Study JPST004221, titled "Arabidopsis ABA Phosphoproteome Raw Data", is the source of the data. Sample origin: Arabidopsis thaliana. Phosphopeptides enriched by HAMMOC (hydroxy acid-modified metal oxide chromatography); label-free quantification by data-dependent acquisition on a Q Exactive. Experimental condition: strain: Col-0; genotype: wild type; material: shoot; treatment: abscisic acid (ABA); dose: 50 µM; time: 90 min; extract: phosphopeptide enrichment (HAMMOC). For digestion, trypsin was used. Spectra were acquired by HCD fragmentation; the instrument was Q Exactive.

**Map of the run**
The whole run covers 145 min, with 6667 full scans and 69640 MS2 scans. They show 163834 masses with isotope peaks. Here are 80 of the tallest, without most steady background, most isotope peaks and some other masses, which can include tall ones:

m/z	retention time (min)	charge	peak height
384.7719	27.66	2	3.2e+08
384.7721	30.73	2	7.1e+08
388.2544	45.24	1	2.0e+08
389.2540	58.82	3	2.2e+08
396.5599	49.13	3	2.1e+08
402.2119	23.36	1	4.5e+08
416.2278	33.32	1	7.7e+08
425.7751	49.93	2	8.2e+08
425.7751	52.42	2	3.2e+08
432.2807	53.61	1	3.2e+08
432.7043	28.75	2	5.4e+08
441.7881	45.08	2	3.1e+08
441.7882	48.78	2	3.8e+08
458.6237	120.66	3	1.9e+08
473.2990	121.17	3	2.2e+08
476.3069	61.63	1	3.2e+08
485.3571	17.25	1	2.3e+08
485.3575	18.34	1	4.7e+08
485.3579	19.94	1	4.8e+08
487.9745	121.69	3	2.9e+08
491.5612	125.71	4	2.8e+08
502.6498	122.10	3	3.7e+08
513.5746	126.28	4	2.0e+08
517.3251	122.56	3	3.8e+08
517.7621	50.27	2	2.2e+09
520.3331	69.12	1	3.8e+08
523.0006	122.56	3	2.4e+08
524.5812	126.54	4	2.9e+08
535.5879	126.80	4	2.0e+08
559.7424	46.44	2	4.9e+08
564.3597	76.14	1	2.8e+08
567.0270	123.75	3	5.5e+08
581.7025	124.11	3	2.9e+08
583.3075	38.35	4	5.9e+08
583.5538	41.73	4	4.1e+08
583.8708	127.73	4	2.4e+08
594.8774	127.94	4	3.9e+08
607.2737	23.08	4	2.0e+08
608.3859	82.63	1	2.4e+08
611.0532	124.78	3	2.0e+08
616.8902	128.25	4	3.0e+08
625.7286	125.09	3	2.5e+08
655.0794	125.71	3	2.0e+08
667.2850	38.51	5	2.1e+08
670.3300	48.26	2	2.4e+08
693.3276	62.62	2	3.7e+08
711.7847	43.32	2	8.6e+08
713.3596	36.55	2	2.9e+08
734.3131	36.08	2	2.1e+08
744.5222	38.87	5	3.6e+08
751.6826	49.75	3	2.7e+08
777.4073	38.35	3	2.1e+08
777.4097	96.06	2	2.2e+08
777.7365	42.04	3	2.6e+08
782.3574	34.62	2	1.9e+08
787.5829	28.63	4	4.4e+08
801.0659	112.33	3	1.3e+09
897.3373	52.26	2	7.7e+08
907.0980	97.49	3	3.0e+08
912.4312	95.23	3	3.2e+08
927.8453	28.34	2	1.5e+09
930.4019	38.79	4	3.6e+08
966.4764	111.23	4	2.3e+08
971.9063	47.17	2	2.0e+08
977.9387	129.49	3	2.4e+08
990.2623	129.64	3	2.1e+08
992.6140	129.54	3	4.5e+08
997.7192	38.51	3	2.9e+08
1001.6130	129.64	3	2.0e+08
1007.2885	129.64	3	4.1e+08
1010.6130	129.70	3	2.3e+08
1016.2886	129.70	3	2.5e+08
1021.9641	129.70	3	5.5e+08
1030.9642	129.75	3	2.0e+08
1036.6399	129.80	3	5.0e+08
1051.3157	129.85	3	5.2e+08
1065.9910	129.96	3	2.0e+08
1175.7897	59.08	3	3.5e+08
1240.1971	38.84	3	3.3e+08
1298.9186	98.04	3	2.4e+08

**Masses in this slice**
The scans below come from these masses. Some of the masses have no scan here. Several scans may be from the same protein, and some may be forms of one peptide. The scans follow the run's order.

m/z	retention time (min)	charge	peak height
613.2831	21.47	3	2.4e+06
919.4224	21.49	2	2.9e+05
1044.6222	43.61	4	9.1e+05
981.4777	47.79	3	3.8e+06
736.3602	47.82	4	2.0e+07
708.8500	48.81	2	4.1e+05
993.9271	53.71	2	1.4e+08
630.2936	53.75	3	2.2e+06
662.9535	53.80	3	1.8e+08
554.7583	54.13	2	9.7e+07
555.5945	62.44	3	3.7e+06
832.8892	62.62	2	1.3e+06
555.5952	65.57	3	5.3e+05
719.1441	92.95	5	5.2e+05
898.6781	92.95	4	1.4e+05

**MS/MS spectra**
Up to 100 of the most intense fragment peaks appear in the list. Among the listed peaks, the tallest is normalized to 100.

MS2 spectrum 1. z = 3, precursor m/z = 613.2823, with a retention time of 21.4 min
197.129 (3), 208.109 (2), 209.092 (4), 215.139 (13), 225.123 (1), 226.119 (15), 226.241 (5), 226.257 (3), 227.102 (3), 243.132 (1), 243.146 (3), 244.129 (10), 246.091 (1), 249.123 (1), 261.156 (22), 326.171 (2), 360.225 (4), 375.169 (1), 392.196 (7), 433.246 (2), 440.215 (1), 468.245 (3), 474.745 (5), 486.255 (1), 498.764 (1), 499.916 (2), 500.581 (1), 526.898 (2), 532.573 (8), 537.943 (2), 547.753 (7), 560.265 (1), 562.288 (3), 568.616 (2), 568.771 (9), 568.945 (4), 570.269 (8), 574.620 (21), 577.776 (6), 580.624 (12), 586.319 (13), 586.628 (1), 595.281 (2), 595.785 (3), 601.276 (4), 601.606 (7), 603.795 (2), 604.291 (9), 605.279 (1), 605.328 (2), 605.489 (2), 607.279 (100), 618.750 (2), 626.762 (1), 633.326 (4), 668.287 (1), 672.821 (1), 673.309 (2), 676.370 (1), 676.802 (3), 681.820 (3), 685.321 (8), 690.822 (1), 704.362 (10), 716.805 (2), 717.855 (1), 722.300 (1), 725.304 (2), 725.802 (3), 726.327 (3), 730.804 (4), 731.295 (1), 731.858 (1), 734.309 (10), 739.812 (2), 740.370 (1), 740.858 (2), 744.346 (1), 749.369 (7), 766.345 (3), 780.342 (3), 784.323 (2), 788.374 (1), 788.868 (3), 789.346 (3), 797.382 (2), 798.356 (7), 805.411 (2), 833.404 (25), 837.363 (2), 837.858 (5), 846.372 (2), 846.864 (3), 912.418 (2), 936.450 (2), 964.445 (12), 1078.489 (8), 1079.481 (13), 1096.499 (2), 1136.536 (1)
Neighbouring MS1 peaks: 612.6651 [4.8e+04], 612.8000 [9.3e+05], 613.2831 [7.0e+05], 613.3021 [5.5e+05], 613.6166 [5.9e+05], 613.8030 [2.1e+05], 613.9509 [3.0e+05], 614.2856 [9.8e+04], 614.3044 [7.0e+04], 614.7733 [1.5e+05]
Assignment: ELKDEEARNS[Phospho]PEVNK
Chance of being right: 0.99
Not ruled out: n/a
Protein: Novel plant SNARE 13 (NPSN13, Q9LRP1)
Interpreted peaks:
internal PE-H2O	209.092
a2	215.139
b2-H2O	225.123
internal PE	227.102
b2	243.132
y2-H2O	243.146
y2-NH3	244.129
y2	261.156
internal PEV	326.171
y3	360.225
internal PEVN	440.215
b4-H2O	468.245
b4	486.255
y9-H3PO4(2+)	498.764
y13(3+)	532.573
y9(2+)	547.753
y14(3+)	570.269
b10-H3PO4(2+)	577.776
prec-H3PO4(3+)	580.624
y5	586.319
prec-H2O(3+)	607.279
b10(2+)	626.762
y11-NH3(2+)	668.287
y11(2+)	676.802
y12-H3PO4(2+)	685.321
b12-H3PO4(2+)	690.822
y12-H2O(2+)	725.304
y12-NH3(2+)	725.802
b6-H2O	726.327
b12-H2O(2+)	730.804
b12-NH3(2+)	731.295
y12(2+)	734.309
b12(2+)	739.812
b6	744.346
y13-H3PO4(2+)	749.369
b13-H2O(2+)	780.342
b13(2+)	789.346
y13(2+)	798.356
b14-H2O(2+)	837.363
b14-NH3(2+)	837.858
b14(2+)	846.372

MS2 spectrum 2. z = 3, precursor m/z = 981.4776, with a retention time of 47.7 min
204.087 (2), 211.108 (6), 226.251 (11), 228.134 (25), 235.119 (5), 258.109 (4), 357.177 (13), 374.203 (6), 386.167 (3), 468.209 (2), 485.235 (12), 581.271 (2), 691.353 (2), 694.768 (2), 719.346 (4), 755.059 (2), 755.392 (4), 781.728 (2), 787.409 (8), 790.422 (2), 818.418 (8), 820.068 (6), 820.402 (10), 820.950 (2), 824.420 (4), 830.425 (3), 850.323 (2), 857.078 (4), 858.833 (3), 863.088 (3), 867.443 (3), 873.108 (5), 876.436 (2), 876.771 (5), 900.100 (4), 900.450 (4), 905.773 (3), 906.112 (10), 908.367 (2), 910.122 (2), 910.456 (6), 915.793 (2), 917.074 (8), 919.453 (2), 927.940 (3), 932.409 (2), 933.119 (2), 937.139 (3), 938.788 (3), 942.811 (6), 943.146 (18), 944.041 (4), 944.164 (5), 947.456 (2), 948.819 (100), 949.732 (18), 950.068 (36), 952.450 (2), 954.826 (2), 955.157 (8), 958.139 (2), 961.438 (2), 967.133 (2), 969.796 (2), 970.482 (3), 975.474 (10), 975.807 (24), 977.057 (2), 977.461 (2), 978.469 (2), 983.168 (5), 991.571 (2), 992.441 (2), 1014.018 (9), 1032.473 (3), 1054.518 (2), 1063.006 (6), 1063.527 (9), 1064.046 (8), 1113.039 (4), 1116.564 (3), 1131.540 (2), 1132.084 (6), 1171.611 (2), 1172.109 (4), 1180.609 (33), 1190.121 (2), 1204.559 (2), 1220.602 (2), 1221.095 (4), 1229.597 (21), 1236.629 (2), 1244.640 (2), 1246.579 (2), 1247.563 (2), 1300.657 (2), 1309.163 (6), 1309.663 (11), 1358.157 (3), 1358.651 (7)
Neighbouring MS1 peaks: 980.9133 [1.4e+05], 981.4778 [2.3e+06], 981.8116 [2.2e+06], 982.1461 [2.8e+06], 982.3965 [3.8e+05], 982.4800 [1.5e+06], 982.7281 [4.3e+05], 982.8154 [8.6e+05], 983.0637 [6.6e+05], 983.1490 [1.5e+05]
Assignment: VQEQPHVEQESAFSTRPSPARPVS[Phospho]AK
Chance of being right: 0.70
Not ruled out: VQEQPHVEQESAFSTRPS[Phospho]PARPVSAK, 0.15; other, 0.15
These differ only in where the modification sits.
Protein: 65-kDa microtubule-associated protein 1 (MAP65-1, Q9FLP0)
Interpreted peaks for the first candidate:
b2-NH3	211.108
b2	228.134
internal PH	235.119
internal QE	258.109
b3	357.177
internal QEQ	386.167
b4-NH3	468.209
b4	485.235
y5	581.271
a6	691.353
b6	719.346
a7	790.422
b7	818.418
y16-H3PO4(2+)	820.950
y24(3+)	905.773
y24(3+) isotope	906.112
b8	947.456
prec-H3PO4(3+)	948.819
prec-H2O(3+)	975.474
prec-NH3(3+)	975.807
y10-H3PO4	991.571
y19-H3PO4(2+)	1014.018
y19(2+)	1063.006
y21-H3PO4(2+)	1132.084
y22-H3PO4(2+)	1180.609
b10	1204.559
y22-H2O(2+)	1220.602
b22-H2O(2+)	1221.095
y22(2+)	1229.597
y23-H3PO4(2+)	1244.640
y24-H3PO4(2+)	1309.163
y24-H3PO4(2+) isotope	1309.663
y24(2+)	1358.157
y24(2+) isotope	1358.651

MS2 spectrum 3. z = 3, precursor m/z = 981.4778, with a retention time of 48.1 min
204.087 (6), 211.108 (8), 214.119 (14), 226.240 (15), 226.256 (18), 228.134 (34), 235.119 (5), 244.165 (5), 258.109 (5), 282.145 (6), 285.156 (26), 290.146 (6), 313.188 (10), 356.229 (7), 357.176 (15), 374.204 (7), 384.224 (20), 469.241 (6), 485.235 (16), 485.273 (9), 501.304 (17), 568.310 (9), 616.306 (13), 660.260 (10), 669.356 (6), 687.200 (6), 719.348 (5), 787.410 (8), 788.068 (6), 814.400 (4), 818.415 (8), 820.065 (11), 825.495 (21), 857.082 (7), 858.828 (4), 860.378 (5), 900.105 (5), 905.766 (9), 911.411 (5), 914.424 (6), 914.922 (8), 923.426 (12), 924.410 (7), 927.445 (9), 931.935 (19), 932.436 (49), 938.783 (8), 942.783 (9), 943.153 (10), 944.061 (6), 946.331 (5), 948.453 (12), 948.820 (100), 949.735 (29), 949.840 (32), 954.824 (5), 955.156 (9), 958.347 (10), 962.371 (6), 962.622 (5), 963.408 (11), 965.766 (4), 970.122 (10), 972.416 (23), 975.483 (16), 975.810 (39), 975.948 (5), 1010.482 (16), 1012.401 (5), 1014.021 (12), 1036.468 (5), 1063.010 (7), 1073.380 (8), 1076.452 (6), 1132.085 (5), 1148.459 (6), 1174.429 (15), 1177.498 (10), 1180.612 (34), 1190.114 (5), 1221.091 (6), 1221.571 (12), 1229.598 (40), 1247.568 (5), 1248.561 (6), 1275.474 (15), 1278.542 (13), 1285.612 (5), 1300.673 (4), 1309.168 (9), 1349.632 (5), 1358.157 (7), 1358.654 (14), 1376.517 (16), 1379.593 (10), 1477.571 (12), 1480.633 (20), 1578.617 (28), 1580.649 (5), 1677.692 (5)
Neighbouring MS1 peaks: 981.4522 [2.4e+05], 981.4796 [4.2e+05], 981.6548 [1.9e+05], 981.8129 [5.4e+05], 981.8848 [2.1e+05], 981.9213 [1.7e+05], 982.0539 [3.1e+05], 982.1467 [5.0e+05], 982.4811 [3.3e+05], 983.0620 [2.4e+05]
Assignment: VQEQPHVEQESAFSTRPS[Phospho]PARPVSAK
Chance of being right: 0.85
Not ruled out: other, 0.15
Protein: 65-kDa microtubule-associated protein 1 (MAP65-1, Q9FLP0)
Interpreted peaks:
b2-NH3	211.108
b2	228.134
b3	357.176
b4	485.235
y5	501.304
b6	719.348
b7	818.415
y8	825.495
y24(3+)	905.766
b16(2+)	927.445
y25(3+)	948.453
prec-H3PO4(3+)	948.820
prec-H2O(3+)	975.483
prec-NH3(3+)	975.810
b18-H3PO4(2+)	1010.482
y19-H3PO4(2+)	1014.021
y19(2+)	1063.010
y21-H3PO4(2+)	1132.085
y22-H3PO4(2+)	1180.612
b21(2+)	1221.571
y22(2+)	1229.598
y24-H3PO4(2+)	1309.168
y24-NH3(2+)	1349.632
y24(2+)	1358.157
y24(2+) isotope	1358.654

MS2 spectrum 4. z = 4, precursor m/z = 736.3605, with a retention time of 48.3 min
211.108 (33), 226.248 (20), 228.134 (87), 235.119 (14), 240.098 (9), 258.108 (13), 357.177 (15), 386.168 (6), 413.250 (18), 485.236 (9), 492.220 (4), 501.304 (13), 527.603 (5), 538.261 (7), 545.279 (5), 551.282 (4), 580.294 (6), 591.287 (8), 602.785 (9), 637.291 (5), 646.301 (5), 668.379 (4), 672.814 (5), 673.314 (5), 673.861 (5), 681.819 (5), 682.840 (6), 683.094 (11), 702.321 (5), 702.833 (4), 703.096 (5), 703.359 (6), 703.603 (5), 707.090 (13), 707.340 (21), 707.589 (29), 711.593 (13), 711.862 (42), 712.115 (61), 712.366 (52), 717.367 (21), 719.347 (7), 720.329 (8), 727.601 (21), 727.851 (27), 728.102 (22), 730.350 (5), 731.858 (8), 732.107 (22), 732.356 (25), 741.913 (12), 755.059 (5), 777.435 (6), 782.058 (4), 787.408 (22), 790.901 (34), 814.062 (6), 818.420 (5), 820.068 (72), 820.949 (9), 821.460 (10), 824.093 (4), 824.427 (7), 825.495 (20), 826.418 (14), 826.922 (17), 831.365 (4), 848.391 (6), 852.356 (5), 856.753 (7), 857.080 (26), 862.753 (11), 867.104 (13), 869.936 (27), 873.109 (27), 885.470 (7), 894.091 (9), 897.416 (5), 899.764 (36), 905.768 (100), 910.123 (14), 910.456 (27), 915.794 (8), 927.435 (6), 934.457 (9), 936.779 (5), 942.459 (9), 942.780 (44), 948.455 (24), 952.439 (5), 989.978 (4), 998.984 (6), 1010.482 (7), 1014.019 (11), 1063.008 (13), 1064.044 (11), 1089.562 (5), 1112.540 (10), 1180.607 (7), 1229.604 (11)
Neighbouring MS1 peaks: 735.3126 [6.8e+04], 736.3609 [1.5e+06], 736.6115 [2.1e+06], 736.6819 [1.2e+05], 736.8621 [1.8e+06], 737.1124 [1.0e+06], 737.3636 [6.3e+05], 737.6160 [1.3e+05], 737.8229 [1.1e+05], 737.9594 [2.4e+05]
The same neutral mass as scan 3, in a different charge state and at about the same time. Recurring here: scan 3's b7, b16(2+), y5, y8, y19(2+), y22(2+), y24(3+) and y25(3+).
Assignment: VQEQPHVEQESAFSTRPS[Phospho]PARPVSAK
Chance of being right: 0.95
Not ruled out: n/a
Protein: 65-kDa microtubule-associated protein 1 (MAP65-1, Q9FLP0)
Interpreted peaks:
b2-NH3	211.108
b2	228.134
internal PH	235.119
internal QE-H2O	240.098
internal QE	258.108
b3	357.177
internal QEQ	386.168
y8(2+)	413.250
b4	485.236
internal EQPH	492.220
y5	501.304
y14(3+)	527.603
b9(2+)	538.261
y10(2+)	545.279
y15(3+)	551.282
y16(3+)	580.294
internal PHVEQ	591.287
b10(2+)	602.785
b11-H2O(2+)	637.291
b11(2+)	646.301
y13-H3PO4(2+)	668.379
b12-H2O(2+)	672.814
b12-H2O(2+) isotope	673.314
b12(2+)	681.819
b6-NH3	702.321
y25(4+)	711.593
prec-H3PO4(4+)	711.862
prec-H3PO4(4+) isotope	712.115
prec-H3PO4(4+) 2nd isotope	712.366
y13(2+)	717.367
b6	719.347
internal PHVEQE	720.329
prec-H2O(4+)	731.858
prec-NH3(4+)	732.107
prec-NH3(4+) isotope	732.356
y14-H3PO4(2+)	741.913
y15-H3PO4(2+)	777.435
y14(2+)	790.901
b7	818.420
y22(3+)	820.068
y16-H3PO4(2+)	820.949
y8	825.495
y15(2+)	826.418
y15(2+) isotope	826.922
y23(3+)	862.753
y16(2+)	869.936
y17-H3PO4(2+)	885.470
y24(3+)	905.768
b16(2+)	927.435
y17(2+)	934.457
y25(3+)	948.455
y18-NH3(2+)	989.978
b18-H3PO4(2+)	1010.482
y19-H3PO4(2+)	1014.019
y19(2+)	1063.008
y20(2+)	1112.540
y22-H3PO4(2+)	1180.607
y22(2+)	1229.604

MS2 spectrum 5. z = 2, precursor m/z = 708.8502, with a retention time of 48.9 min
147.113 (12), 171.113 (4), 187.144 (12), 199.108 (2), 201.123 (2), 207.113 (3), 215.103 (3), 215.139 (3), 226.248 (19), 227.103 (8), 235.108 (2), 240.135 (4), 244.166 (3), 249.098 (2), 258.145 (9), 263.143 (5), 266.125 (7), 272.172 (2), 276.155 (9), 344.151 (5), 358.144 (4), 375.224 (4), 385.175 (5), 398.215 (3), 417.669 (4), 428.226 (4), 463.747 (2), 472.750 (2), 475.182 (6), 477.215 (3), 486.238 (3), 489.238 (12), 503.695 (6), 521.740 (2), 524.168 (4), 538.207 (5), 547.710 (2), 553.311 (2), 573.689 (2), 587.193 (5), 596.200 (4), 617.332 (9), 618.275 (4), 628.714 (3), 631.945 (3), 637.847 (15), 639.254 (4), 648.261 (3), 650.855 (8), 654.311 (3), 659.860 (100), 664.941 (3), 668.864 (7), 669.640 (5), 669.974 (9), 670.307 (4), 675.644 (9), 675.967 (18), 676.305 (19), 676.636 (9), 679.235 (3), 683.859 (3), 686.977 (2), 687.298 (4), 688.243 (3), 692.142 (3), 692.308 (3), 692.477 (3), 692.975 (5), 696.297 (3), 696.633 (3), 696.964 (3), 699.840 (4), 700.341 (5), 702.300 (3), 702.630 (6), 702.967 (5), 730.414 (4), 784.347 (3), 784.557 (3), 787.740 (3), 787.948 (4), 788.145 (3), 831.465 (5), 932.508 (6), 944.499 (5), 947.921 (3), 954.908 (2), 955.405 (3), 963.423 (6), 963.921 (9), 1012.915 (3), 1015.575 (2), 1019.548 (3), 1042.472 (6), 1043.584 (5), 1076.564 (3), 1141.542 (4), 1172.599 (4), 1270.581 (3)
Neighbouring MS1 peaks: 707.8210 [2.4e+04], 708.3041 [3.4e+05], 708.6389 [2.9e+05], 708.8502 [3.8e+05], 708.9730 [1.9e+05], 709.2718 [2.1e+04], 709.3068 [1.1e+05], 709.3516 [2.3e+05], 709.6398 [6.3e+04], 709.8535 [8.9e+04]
Assignment: RATSIQS[Phospho]FAVEK
Chance of being right: 0.40
Not ruled out: RATS[Phospho]IQSFAVEK, 0.40; RAT[Phospho]SIQSFAVEK, 0.10
These differ only in where the modification sits.
Protein: hypothetical protein (AT9943_LOCUS19033, A0A7G2F853)
Interpreted peaks for the first candidate:
y1	147.113
y2-H2O	258.145
y2	276.155
y3	375.224
b4-H2O	398.215
b9-H3PO4(2+)	472.750
b8-H2O(2+)	477.215
b9(2+)	521.740
prec-H3PO4(2+)	659.860
prec-H2O(2+)	699.840
prec-NH3(2+)	700.341
b9-H3PO4	944.499
b9	1042.472
b10	1141.542
b11-H3PO4	1172.599
b11	1270.581

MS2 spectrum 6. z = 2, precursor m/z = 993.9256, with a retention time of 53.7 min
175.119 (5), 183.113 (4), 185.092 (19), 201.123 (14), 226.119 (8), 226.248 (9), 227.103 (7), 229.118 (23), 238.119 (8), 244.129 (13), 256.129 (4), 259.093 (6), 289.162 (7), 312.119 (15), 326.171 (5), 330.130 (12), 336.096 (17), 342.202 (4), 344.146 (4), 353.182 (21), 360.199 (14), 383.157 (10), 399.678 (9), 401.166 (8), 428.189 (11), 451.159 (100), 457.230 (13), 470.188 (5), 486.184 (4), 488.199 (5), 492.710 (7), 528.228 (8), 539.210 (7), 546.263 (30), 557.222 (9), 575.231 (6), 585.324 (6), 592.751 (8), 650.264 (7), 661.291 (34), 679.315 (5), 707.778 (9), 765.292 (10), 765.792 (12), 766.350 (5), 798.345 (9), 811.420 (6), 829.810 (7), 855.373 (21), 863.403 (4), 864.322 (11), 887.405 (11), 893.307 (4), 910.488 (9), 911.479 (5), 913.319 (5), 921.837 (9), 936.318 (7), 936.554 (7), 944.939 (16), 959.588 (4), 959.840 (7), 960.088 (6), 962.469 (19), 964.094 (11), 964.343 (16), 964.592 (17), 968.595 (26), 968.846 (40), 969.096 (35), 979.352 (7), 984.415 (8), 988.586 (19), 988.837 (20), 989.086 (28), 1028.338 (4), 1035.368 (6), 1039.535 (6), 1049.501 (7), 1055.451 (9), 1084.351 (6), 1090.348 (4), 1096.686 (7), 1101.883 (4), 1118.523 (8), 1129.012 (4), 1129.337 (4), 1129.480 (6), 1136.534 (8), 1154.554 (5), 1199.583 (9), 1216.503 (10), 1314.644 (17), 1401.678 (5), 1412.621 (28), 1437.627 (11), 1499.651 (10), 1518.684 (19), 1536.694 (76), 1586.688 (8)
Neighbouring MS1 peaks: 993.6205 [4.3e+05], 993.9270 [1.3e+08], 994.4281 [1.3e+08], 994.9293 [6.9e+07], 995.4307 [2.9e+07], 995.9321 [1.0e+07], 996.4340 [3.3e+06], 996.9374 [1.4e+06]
Assignment: EEAASSPVSGAADHQVPAS[Phospho]P
Chance of being right: 0.99
Not ruled out: n/a
Protein: 65-kDa microtubule-associated protein 1 (MAP65-1, Q9FLP0)
Interpreted peaks:
y2-H3PO4	185.092
internal VSG-H2O	226.119
internal VSG	244.129
y3-H3PO4	256.129
b2	259.093
b3-H2O	312.119
b3	330.130
y3-H2O	336.096
y4-H3PO4	353.182
b4-H2O	383.157
b4	401.166
y4	451.159
b5-H2O	470.188
b5	488.199
b6-H2O	557.222
b6	575.231
b19-H3PO4(2+)	887.405
prec-H3PO4(2+)	944.939
y12-H3PO4	1118.523
y12	1216.503
y14-H3PO4	1314.644
y15-H3PO4	1401.678
y14	1412.621
b15	1437.627
y15	1499.651
b16-H2O	1518.684
b16	1536.694
y16	1586.688

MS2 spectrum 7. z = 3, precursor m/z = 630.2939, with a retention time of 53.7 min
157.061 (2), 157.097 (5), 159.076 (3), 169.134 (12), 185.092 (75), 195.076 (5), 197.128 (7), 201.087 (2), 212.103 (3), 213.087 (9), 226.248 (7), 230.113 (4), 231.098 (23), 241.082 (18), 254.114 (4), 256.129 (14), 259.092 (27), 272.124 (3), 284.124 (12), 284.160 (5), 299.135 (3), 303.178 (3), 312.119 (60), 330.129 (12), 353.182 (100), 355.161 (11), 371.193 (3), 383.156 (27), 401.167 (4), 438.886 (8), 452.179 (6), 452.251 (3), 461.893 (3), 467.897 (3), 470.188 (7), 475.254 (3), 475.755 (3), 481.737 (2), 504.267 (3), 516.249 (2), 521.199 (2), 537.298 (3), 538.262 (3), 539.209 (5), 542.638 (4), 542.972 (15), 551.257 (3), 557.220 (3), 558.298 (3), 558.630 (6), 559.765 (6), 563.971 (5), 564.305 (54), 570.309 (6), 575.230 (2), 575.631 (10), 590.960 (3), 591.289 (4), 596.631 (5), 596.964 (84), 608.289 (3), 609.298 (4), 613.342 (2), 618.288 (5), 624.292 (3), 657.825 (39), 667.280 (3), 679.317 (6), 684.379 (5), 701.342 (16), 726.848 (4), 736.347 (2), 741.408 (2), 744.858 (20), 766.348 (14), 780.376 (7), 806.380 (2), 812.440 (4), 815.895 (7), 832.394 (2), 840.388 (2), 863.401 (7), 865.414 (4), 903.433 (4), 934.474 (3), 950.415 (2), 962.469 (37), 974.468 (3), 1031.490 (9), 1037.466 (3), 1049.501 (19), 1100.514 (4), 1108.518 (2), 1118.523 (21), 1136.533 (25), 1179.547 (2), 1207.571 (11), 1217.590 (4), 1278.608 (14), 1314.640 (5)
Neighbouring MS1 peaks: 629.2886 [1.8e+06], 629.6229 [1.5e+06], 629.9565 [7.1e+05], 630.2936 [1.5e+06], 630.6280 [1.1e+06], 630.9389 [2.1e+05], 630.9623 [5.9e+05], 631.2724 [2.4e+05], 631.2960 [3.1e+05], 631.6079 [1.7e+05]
Assignment: unidentified

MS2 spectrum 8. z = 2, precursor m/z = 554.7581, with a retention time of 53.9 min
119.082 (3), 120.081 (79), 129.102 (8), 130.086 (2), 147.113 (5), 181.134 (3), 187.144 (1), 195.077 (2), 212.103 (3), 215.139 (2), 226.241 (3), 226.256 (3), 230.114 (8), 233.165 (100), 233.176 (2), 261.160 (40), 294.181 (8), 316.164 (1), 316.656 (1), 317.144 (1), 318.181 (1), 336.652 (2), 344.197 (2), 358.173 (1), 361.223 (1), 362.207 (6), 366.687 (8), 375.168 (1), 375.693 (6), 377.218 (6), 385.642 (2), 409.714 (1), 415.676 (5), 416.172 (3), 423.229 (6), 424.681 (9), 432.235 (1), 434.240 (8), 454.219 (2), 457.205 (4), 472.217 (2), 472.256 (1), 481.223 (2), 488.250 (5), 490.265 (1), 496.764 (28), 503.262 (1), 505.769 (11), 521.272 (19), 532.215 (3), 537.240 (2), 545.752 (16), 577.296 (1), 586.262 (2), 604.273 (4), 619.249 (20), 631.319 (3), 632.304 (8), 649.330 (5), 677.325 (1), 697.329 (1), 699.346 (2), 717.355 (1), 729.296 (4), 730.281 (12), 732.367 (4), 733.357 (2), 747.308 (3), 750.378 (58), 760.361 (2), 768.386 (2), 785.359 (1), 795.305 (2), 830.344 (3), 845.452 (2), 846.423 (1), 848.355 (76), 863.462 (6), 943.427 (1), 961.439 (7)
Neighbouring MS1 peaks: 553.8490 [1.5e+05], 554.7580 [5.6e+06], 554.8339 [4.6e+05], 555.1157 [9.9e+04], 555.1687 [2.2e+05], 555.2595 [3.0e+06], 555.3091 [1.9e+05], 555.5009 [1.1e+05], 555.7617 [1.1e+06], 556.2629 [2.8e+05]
Assignment: FLTQSGT[Phospho]FK
Chance of being right: 0.99
Not ruled out: n/a
Protein: Mitogen-activated protein kinase kinase 2 (MKK2, Q9S7U9) (or a close relative)
Interpreted peaks:
F immonium	120.081
y1-H2O	129.102
y1-NH3	130.086
y1	147.113
internal LT-CO	187.144
internal TQ-H2O	212.103
internal LT	215.139
internal TQ	230.114
a2	233.165
b2	261.160
y2	294.181
internal TQS	317.144
b3-H2O	344.197
b3	362.207
y7-H3PO4(2+)	375.693
y3-H3PO4	377.218
y7-H2O(2+)	415.676
y7-NH3(2+)	416.172
y7(2+)	424.681
y8-H3PO4(2+)	432.235
y4-H3PO4	434.240
y8-H2O(2+)	472.217
b4-H2O	472.256
y8(2+)	481.223
b4	490.265
prec-H3PO4(2+)	505.769
y5-H3PO4	521.272
y4	532.215
prec-H2O(2+)	545.752
b5	577.296
y5	619.249
y6-H3PO4	649.330
b7-H3PO4	717.355
y6-H2O	729.296
y6-NH3	730.281
y6	747.308
y7-H3PO4	750.378
y7-H2O	830.344
y7	848.355
y8-H3PO4	863.462
y8-H2O	943.427
y8	961.439

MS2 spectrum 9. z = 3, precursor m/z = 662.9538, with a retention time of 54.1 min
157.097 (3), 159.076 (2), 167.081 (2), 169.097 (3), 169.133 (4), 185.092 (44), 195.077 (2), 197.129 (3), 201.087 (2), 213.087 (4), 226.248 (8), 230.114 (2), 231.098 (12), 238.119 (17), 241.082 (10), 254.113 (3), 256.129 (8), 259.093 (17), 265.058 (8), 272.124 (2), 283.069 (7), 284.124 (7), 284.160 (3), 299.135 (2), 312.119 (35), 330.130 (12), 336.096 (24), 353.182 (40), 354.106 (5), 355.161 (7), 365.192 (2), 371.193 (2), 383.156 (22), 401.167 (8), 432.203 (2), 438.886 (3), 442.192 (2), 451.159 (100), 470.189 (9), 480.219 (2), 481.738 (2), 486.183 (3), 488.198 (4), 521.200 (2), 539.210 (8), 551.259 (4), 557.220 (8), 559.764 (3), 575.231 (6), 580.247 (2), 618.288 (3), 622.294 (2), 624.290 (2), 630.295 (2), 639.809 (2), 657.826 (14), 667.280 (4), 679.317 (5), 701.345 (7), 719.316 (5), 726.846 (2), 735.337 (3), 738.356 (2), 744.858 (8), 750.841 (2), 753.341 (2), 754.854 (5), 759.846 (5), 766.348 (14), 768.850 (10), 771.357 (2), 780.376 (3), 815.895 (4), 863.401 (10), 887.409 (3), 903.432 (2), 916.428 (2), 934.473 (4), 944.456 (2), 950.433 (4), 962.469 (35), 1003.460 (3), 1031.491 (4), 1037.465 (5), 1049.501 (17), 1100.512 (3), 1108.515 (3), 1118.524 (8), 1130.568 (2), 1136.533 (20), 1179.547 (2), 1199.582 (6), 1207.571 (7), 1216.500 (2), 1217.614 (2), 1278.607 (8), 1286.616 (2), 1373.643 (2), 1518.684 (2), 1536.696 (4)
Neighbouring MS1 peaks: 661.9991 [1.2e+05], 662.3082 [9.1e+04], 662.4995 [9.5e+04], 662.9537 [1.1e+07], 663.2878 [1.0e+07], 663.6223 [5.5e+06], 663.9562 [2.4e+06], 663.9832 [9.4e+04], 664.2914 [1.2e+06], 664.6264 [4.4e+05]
The same neutral mass as scan 6, in a different charge state and at about the same time. Recurring here: that scan's b2, b3, b4, b5, b6, b16, y4 and y12.
Assignment: EEAASSPVSGAADHQVPAS[Phospho]P
Chance of being right: 0.99
Not ruled out: n/a
Protein: 65-kDa microtubule-associated protein 1 (MAP65-1, Q9FLP0)
Interpreted peaks:
internal AS	159.076
internal PA	169.097
internal PV-CO	169.133
y2-H3PO4	185.092
internal PV	197.129
internal EA	201.087
internal AAS	230.114
a2	231.098
b2-H2O	241.082
internal EAA-H2O	254.113
y3-H3PO4	256.129
b2	259.093
y2-H2O	265.058
internal EAA	272.124
y2	283.069
internal SPV	284.160
b3-H2O	312.119
b3	330.130
y3-H2O	336.096
y4-H3PO4	353.182
y3	354.106
internal HQV	365.192
internal SSPV	371.193
b4-H2O	383.156
b4	401.167
y4	451.159
b5-H2O	470.189
internal DHQV	480.219
b5	488.198
b6-H2O	557.220
y12-H3PO4(2+)	559.764
b6	575.231
prec-H3PO4(3+)	630.295
y14-H3PO4(2+)	657.826
y15-H3PO4(2+)	701.345
b15(2+)	719.316
y16-H3PO4(2+)	744.858
b8-H2O	753.341
b16-H2O(2+)	759.846
b16(2+)	768.850
b8	771.357
y17-H3PO4(2+)	780.376
y18-H3PO4(2+)	815.895
b19-H3PO4(2+)	887.409
y9-H3PO4	903.432
y11-H3PO4	1031.491
y12-H3PO4	1118.524
y12	1216.500
b16-H2O	1518.684
b16	1536.696

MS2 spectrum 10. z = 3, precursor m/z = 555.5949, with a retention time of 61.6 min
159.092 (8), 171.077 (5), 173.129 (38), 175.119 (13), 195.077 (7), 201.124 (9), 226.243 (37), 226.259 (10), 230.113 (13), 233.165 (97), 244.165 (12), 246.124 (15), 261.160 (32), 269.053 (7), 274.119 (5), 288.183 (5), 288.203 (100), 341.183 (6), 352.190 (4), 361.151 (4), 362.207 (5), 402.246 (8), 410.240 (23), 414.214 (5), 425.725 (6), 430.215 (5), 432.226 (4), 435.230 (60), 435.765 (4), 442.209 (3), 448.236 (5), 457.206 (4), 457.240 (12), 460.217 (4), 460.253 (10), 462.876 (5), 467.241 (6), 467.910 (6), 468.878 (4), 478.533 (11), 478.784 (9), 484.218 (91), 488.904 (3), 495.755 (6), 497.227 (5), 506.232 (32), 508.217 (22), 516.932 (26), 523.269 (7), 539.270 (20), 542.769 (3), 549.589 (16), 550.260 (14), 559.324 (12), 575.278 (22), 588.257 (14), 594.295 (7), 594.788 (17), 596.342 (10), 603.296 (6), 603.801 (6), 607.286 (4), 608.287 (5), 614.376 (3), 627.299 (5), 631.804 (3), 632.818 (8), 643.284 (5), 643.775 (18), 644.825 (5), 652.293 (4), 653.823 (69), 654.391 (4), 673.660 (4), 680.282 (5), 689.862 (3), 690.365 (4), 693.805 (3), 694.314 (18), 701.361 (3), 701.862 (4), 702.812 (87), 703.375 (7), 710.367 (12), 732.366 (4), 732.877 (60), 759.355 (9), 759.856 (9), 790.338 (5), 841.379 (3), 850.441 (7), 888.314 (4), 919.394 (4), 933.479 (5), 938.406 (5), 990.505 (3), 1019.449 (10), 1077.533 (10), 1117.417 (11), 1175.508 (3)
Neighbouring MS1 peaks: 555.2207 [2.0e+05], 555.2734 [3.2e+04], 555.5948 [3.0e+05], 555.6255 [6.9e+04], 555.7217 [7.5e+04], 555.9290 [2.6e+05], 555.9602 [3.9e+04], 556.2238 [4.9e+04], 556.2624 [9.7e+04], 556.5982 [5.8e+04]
Against scan 8, the neutral mass is about 556.26 Da heavier. The peaks in common include scan 8's b2 and b3. Moved by the same mass, divided by the ion's charge: scan 8's y1 to 703.375 (y6 here), y2 to 850.441 (y7 here), y5 to 1175.508 (y10 here), y7(2+) to 702.812 (y12(2+) here), y8(2+) to 759.355 (y13(2+) here).
Assignment: FLTQSGT[Phospho]FKDGDLR
Chance of being right: 0.95
Not ruled out: n/a
Protein: Mitogen-activated protein kinase kinase 2 (MKK2, Q9S7U9) (or a close relative)
Interpreted peaks:
y1	175.119
internal TQ	230.113
a2	233.165
b2	261.160
y2	288.203
y6(2+)	352.190
b3	362.207
y7(2+)	425.725
y4	460.253
y8-H3PO4(2+)	467.241
y12(3+)	468.878
y9-H3PO4(2+)	495.755
y10-H3PO4(2+)	539.270
prec-H2O(3+)	549.589
y5	575.278
y10(2+)	588.257
y11-H3PO4(2+)	603.296
y11-H3PO4(2+) isotope	603.801
y11-H2O(2+)	643.284
y11-NH3(2+)	643.775
y11(2+)	652.293
y12-H3PO4(2+)	653.823
b12-H2O(2+)	680.282
y12-H2O(2+)	693.805
y12(2+)	702.812
y6	703.375
y13-H3PO4(2+)	710.367
y13(2+)	759.355
y13(2+) isotope	759.856
y7	850.441
y8-H3PO4	933.479
y9-H3PO4	990.505
y10-H3PO4	1077.533
y10	1175.508

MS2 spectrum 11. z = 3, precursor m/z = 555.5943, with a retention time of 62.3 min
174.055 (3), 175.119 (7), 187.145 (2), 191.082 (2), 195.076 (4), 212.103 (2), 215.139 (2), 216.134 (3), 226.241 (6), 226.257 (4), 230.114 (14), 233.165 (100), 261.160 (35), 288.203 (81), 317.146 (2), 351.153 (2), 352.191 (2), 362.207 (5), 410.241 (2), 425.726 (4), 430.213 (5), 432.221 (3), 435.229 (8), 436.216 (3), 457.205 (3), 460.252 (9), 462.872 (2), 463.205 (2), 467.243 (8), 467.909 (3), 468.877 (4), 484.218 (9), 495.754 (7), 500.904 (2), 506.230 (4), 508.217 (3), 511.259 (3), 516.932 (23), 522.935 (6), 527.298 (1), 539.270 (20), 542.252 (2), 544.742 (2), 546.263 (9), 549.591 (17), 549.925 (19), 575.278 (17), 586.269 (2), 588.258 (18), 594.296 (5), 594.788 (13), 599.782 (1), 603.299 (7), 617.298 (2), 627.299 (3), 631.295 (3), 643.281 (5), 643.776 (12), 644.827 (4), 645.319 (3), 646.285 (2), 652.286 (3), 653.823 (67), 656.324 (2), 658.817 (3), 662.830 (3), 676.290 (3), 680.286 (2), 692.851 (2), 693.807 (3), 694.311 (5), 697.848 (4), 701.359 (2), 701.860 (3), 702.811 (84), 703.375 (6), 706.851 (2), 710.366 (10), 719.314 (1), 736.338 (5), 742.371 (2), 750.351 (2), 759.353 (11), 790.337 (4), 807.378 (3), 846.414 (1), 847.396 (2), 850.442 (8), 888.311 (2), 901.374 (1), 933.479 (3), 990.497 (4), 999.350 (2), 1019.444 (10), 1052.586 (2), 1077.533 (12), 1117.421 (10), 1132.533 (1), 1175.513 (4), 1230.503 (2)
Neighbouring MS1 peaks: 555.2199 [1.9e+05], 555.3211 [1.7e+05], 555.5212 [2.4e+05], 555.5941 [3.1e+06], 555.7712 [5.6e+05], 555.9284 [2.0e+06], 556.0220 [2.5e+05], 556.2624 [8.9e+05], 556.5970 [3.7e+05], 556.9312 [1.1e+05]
The same precursor as scan 10. Recurring here: that scan's y7, y7(2+), y10, y10(2+), y11(2+), y12(2+), y12(3+) and y13(2+).
Assignment: FLTQSGT[Phospho]FKDGDLR
Chance of being right: 0.99
Not ruled out: n/a
Protein: Mitogen-activated protein kinase kinase 2 (MKK2, Q9S7U9) (or a close relative)
Interpreted peaks:
y1	175.119
internal LT-CO	187.145
internal TQ-H2O	212.103
internal LT	215.139
internal TQ	230.114
a2	233.165
b2	261.160
y2	288.203
internal TQS	317.146
y6(2+)	352.191
b3	362.207
y7(2+)	425.726
y4	460.252
y8-H3PO4(2+)	467.243
y12(3+)	468.877
y9-H3PO4(2+)	495.754
prec-H3PO4(3+)	522.935
y10-H3PO4(2+)	539.270
y9(2+)	544.742
prec-H2O(3+)	549.591
prec-H2O(3+) isotope	549.925
y5	575.278
y10(2+)	588.258
y11-H3PO4(2+)	603.299
b6-NH3	617.298
y11-H2O(2+)	643.281
y11-NH3(2+)	643.776
y11(2+)	652.286
y12-H3PO4(2+)	653.823
b12-H2O(2+)	680.286
y12-H2O(2+)	693.807
y12(2+)	702.811
y6	703.375
y13-H3PO4(2+)	710.366
y13-H2O(2+)	750.351
y13(2+)	759.353
y7	850.442
y8-H3PO4	933.479
y9-H3PO4	990.497
y10-H3PO4	1077.533
y10	1175.513

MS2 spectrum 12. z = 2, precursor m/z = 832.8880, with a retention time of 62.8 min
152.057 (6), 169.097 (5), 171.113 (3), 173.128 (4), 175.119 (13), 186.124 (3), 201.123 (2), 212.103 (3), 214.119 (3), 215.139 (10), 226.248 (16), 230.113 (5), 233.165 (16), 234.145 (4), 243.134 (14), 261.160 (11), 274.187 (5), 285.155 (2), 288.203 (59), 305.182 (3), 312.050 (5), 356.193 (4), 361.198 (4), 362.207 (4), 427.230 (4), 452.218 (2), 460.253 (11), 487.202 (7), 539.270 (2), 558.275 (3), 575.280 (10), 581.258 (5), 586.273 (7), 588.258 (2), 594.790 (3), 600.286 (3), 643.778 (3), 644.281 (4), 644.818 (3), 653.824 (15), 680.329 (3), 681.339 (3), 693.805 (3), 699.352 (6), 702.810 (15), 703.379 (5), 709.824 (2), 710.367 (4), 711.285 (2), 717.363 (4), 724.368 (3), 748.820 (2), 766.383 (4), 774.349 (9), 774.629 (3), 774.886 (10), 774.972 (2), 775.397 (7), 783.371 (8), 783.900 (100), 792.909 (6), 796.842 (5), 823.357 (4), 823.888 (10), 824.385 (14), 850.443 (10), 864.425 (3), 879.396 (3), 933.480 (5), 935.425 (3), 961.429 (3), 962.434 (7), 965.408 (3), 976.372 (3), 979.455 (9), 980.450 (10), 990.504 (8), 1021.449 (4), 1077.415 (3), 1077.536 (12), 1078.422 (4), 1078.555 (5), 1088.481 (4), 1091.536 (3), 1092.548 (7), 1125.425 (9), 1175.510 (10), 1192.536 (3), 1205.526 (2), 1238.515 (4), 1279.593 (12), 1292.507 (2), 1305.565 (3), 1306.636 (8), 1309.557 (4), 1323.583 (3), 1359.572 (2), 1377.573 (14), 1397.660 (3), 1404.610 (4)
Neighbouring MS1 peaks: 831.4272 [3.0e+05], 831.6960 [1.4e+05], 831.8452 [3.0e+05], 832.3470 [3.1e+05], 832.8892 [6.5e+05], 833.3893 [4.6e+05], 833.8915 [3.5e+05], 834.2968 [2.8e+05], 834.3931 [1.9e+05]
The same neutral mass as scan 11, in a different charge state. Recurring here: scan 11's y2, y4, y5, y6, y7, y10, y10(2+) and y12(2+).
Assignment: FLTQSGT[Phospho]FKDGDLR
Chance of being right: 0.98
Not ruled out: n/a
Protein: Mitogen-activated protein kinase kinase 2 (MKK2, Q9S7U9) (or a close relative)
Interpreted peaks:
y1	175.119
internal TQ-H2O	212.103
internal LT	215.139
internal TQ	230.113
a2	233.165
b2	261.160
y2	288.203
b3	362.207
y4	460.253
y10-H3PO4(2+)	539.270
y5	575.280
y10(2+)	588.258
y11-NH3(2+)	643.778
y11-NH3(2+) isotope	644.281
y12-H3PO4(2+)	653.824
y12-H2O(2+)	693.805
y12(2+)	702.810
y6	703.379
y13-H3PO4(2+)	710.367
b7-H3PO4	717.363
prec-H3PO4(2+)	783.900
prec-H2O(2+)	823.888
prec-H2O(2+) isotope	824.385
y7	850.443
b8-H3PO4	864.425
y8-H3PO4	933.480
y9-H3PO4	990.504
y10-H3PO4	1077.536
y9	1088.481
y10	1175.510
b10	1205.526
b12-H3PO4	1279.593
y12-H3PO4	1306.636
b12-H2O	1359.572
b12	1377.573
y12	1404.610

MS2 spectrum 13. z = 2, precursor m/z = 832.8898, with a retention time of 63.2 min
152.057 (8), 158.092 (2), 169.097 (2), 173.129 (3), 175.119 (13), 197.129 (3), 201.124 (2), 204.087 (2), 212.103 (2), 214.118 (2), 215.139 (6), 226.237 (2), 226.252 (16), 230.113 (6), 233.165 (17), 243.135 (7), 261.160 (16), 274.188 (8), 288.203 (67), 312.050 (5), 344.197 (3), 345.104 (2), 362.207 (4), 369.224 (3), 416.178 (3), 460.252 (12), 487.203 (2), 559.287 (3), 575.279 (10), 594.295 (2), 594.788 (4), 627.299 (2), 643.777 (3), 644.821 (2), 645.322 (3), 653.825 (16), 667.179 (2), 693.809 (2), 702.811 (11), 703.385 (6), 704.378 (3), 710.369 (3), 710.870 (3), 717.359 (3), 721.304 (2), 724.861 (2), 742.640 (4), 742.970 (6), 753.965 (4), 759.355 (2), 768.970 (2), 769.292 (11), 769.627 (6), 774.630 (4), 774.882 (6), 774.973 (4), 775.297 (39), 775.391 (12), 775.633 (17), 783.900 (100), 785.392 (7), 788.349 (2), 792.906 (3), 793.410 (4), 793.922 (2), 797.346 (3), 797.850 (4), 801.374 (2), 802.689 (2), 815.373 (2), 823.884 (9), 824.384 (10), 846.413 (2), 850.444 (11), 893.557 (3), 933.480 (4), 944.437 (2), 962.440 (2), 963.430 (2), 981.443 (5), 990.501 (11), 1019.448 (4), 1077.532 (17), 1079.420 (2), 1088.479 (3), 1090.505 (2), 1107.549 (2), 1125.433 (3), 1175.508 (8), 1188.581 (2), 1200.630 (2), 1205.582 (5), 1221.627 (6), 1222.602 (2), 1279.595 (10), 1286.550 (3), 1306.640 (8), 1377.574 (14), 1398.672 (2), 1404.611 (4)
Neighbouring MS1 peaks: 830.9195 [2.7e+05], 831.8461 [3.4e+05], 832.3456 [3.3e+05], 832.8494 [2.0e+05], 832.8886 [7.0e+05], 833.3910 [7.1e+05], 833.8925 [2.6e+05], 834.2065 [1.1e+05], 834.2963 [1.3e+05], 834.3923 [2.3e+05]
The same neutral mass as scan 10, at another charge, but 2 min later. The peaks in common include that scan's y1, y2, y4, y5, y7, y10, y12(2+) and y13(2+).
Assignment: FLTQSGT[Phospho]FKDGDLR
Chance of being right: 0.98
Not ruled out: n/a
Protein: Mitogen-activated protein kinase kinase 2 (MKK2, Q9S7U9) (or a close relative)
Interpreted peaks:
y1-NH3	158.092
y1	175.119
internal LT-H2O	197.129
internal TQ-H2O	212.103
internal LT	215.139
internal TQ	230.113
a2	233.165
b2	261.160
y2	288.203
b3-H2O	344.197
b3	362.207
internal KDGD	416.178
y4	460.252
b5-H2O	559.287
y5	575.279
y11-NH3(2+)	643.777
y12-H3PO4(2+)	653.825
y12-H2O(2+)	693.809
y12(2+)	702.811
y13-H3PO4(2+)	710.369
y13-H3PO4(2+) isotope	710.870
b7-H3PO4	717.359
y13(2+)	759.355
prec-H3PO4(2+)	783.900
prec-H2O(2+)	823.884
prec-H2O(2+) isotope	824.384
y7	850.444
y8-H3PO4	933.480
y9-H3PO4	990.501
y10-H3PO4	1077.532
y9	1088.479
b9	1090.505
b10-H3PO4	1107.549
y10	1175.508
y11-H3PO4	1205.582
b12-H3PO4	1279.595
y11-NH3	1286.550
y12-H3PO4	1306.640
b12	1377.574
y12	1404.611

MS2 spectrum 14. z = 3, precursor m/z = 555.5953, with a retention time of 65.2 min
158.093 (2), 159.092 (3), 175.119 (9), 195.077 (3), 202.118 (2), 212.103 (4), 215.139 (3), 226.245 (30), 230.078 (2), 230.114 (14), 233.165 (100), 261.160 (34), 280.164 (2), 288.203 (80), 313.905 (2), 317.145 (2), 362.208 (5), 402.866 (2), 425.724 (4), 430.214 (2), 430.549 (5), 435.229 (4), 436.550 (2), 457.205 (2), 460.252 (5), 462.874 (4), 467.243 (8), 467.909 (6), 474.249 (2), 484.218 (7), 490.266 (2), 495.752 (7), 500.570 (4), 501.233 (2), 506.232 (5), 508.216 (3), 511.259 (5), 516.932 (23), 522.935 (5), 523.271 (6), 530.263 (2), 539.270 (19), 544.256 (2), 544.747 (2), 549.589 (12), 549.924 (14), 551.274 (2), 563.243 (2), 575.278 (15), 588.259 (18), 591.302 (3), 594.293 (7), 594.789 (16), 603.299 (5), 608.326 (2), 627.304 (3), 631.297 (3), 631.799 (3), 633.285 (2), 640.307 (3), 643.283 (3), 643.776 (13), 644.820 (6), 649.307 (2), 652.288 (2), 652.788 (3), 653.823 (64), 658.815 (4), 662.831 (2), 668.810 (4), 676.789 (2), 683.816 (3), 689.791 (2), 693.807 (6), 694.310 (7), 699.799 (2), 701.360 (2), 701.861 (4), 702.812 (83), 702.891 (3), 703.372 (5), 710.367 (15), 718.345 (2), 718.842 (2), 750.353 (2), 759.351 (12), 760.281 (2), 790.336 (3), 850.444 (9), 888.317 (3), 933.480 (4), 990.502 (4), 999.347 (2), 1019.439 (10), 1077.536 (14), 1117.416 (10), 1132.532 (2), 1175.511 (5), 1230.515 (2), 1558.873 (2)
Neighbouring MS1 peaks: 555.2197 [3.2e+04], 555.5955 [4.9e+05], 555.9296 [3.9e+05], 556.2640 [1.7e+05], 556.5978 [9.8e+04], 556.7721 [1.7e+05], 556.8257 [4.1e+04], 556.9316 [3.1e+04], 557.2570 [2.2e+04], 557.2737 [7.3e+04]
The same neutral mass as scan 13, in a different charge state, but 2 min later. Recurring here: scan 13's y1, y2, y4, y5, y7, y10, y12(2+) and y13(2+).
Assignment: FLTQSGT[Phospho]FKDGDLR
Chance of being right: 0.99
Not ruled out: n/a
Protein: Mitogen-activated protein kinase kinase 2 (MKK2, Q9S7U9) (or a close relative)
Interpreted peaks:
y1-NH3	158.093
y1	175.119
y3(2+)	202.118
internal TQ-H2O	212.103
internal LT	215.139
internal TQ	230.114
a2	233.165
b2	261.160
y2	288.203
internal TQS	317.145
b3	362.208
y7(2+)	425.724
y4	460.252
y8-H3PO4(2+)	467.243
b4	490.266
y9-H3PO4(2+)	495.752
prec-H3PO4(3+)	522.935
prec-H3PO4(3+) isotope	523.271
y10-H3PO4(2+)	539.270
y9(2+)	544.747
prec-H2O(3+)	549.589
prec-NH3(3+)	549.924
y5	575.278
y10(2+)	588.259
y11-H3PO4(2+)	603.299
b12-H3PO4(2+)	640.307
y11-H2O(2+)	643.283
y11-NH3(2+)	643.776
y11(2+)	652.288
y11(2+) isotope	652.788
y12-H3PO4(2+)	653.823
y12-H2O(2+)	693.807
y12-H2O(2+) isotope	694.310
y12(2+)	702.812
y6	703.372
y13-H3PO4(2+)	710.367
y13-H2O(2+)	750.353
y13(2+)	759.351
y7	850.444
y8-H3PO4	933.480
y9-H3PO4	990.502
y10-H3PO4	1077.536
y10	1175.511

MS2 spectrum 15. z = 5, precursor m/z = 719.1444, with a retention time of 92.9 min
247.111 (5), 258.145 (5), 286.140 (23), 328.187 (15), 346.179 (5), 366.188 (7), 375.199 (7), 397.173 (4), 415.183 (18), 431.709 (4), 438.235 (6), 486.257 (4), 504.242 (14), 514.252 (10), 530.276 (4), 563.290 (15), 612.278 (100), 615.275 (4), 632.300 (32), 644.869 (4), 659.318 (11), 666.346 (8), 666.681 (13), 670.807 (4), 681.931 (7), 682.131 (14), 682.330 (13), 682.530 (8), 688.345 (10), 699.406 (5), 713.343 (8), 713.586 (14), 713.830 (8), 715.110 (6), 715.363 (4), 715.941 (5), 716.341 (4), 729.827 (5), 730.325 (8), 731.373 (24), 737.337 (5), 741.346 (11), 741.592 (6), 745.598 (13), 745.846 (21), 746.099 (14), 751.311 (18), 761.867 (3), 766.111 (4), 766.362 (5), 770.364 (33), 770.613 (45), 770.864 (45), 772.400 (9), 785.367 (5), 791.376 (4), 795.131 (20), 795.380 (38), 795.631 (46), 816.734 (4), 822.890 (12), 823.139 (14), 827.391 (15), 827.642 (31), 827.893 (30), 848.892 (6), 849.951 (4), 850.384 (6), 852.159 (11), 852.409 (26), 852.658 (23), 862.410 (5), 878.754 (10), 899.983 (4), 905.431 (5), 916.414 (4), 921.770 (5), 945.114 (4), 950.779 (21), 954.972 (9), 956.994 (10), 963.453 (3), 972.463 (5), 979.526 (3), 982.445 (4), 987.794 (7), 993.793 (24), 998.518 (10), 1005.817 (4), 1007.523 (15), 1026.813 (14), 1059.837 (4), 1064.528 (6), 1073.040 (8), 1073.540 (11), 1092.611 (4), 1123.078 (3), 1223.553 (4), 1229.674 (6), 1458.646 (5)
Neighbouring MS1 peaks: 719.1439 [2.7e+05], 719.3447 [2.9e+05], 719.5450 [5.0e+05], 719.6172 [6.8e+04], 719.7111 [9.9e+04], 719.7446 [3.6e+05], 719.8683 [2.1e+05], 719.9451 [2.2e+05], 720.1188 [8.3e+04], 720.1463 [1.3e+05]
Assignment: GEVEVVESEGEDHVFHLLKPEC[Carbamidomethyl]DNAIEVM[Oxidation]HK
Chance of being right: 0.90
Not ruled out: n/a
Protein: Probable carboxylesterase 12 (CXE12, Q9SMN0)
Interpreted peaks:
a3	258.145
b3	286.140
b4-H2O	397.173
b4	415.183
a5	486.257
b5	514.252
y4	530.276
y5	659.318
y29(5+)	681.931
y29(5+) isotope	682.131
y29(5+) 2nd isotope	682.330
y29(5+) 3rd isotope	682.530
y12(2+)	729.827
y12(2+) isotope	730.325
y6	772.400
y20(3+)	816.734
y22(3+)	878.754
y23(3+)	921.770
y24(3+)	950.779
y25(3+)	993.793
y26(3+)	1026.813
y27(3+)	1059.837
y12	1458.646

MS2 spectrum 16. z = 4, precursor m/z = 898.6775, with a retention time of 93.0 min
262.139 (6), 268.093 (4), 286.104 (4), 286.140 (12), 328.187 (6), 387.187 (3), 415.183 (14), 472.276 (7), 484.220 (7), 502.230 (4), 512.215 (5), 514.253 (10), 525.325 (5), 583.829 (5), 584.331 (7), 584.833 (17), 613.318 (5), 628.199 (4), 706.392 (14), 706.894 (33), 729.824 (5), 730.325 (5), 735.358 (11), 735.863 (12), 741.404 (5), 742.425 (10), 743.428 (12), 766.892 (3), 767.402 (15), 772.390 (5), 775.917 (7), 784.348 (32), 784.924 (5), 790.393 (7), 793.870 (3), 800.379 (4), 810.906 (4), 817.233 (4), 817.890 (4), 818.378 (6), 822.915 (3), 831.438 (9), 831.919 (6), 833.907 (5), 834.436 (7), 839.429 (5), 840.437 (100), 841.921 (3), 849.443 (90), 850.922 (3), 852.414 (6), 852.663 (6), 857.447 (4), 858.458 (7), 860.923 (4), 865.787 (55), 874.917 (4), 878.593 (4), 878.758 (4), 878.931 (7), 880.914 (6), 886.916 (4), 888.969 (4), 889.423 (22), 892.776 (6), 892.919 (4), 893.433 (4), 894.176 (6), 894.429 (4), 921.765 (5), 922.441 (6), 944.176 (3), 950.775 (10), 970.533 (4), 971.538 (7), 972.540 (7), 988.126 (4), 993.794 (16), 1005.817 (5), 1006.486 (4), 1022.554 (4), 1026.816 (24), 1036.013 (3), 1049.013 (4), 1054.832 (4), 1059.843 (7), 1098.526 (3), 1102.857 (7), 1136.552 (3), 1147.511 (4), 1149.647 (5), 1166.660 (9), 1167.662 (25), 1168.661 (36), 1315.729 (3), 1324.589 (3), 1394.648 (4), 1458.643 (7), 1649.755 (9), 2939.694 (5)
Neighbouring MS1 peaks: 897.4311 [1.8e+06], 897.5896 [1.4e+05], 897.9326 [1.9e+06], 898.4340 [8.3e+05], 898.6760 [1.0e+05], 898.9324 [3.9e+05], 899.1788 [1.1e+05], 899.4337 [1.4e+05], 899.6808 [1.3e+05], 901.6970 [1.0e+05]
Same neutral mass as scan 15, at another charge and at about the same time. Recurring here: that scan's y12, y12(2+), y22(3+), y23(3+), y24(3+), y25(3+), y26(3+) and y27(3+).
Assignment: GEVEVVESEGEDHVFHLLKPEC[Carbamidomethyl]DNAIEVM[Oxidation]HK
Chance of being right: 0.90
Not ruled out: n/a
Protein: Probable carboxylesterase 12 (CXE12, Q9SMN0)
Interpreted peaks:
b3	286.140
a4	387.187
b4	415.183
b5	514.253
b6	613.318
y12(2+)	729.824
y12(2+) isotope	730.325
y6	772.390
y13(2+)	793.870
y22(3+)	878.758
prec-H2O(4+)	894.176
prec-NH3(4+)	894.429
y23(3+)	921.765
y24(3+)	950.775
y25(3+)	993.794
y26(3+)	1026.816
y17(2+)	1049.013
y27(3+)	1059.843
y28(3+)	1102.857
y12-CH4SO	1394.648
y12	1458.643

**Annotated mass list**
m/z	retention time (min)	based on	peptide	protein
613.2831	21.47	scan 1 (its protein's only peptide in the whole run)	ELKDEEARNS[Phospho]PEVNK	NPSN13 (rests on one peptide)
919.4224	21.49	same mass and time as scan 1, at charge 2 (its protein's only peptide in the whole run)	ELKDEEARNS[Phospho]PEVNK	NPSN13 (rests on one peptide)
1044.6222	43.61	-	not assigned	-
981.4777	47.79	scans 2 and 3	VQEQPHVEQESAFSTRPS[Phospho]PARPVSAK	MAP65-1
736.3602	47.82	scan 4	VQEQPHVEQESAFSTRPS[Phospho]PARPVSAK	MAP65-1
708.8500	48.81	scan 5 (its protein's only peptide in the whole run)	RATSIQS[Phospho]FAVEK (site uncertain)	hypothetical protein (A0A7G2F853) (rests on one peptide)
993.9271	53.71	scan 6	EEAASSPVSGAADHQVPAS[Phospho]P	MAP65-1
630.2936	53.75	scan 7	not assigned	-
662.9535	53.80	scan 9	EEAASSPVSGAADHQVPAS[Phospho]P	MAP65-1
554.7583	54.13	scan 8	FLTQSGT[Phospho]FK	MKK2 (or a close relative)
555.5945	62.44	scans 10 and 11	FLTQSGT[Phospho]FKDGDLR	MKK2 (or a close relative)
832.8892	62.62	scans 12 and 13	FLTQSGT[Phospho]FKDGDLR	MKK2 (or a close relative)
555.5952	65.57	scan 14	FLTQSGT[Phospho]FKDGDLR	MKK2 (or a close relative)
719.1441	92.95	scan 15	GEVEVVESEGEDHVFHLLKPEC[Carbamidomethyl]DNAIEVM[Oxidation]HK	CXE12
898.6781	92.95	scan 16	GEVEVVESEGEDHVFHLLKPEC[Carbamidomethyl]DNAIEVM[Oxidation]HK	CXE12

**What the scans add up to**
- Scans 2, 3, 4, 6 and 9: 2 peptides of 65-kDa microtubule-associated protein 1 (MAP65-1, Q9FLP0). These scans cover residues 486-511 and 568-587 of its 587 residues.
- Scans 8, 10, 11, 12, 13 and 14: 2 peptides of Mitogen-activated protein kinase kinase 2 (MKK2, Q9S7U9). These scans cover residues 25-38 of its 363 residues. Each could also come from a close relative.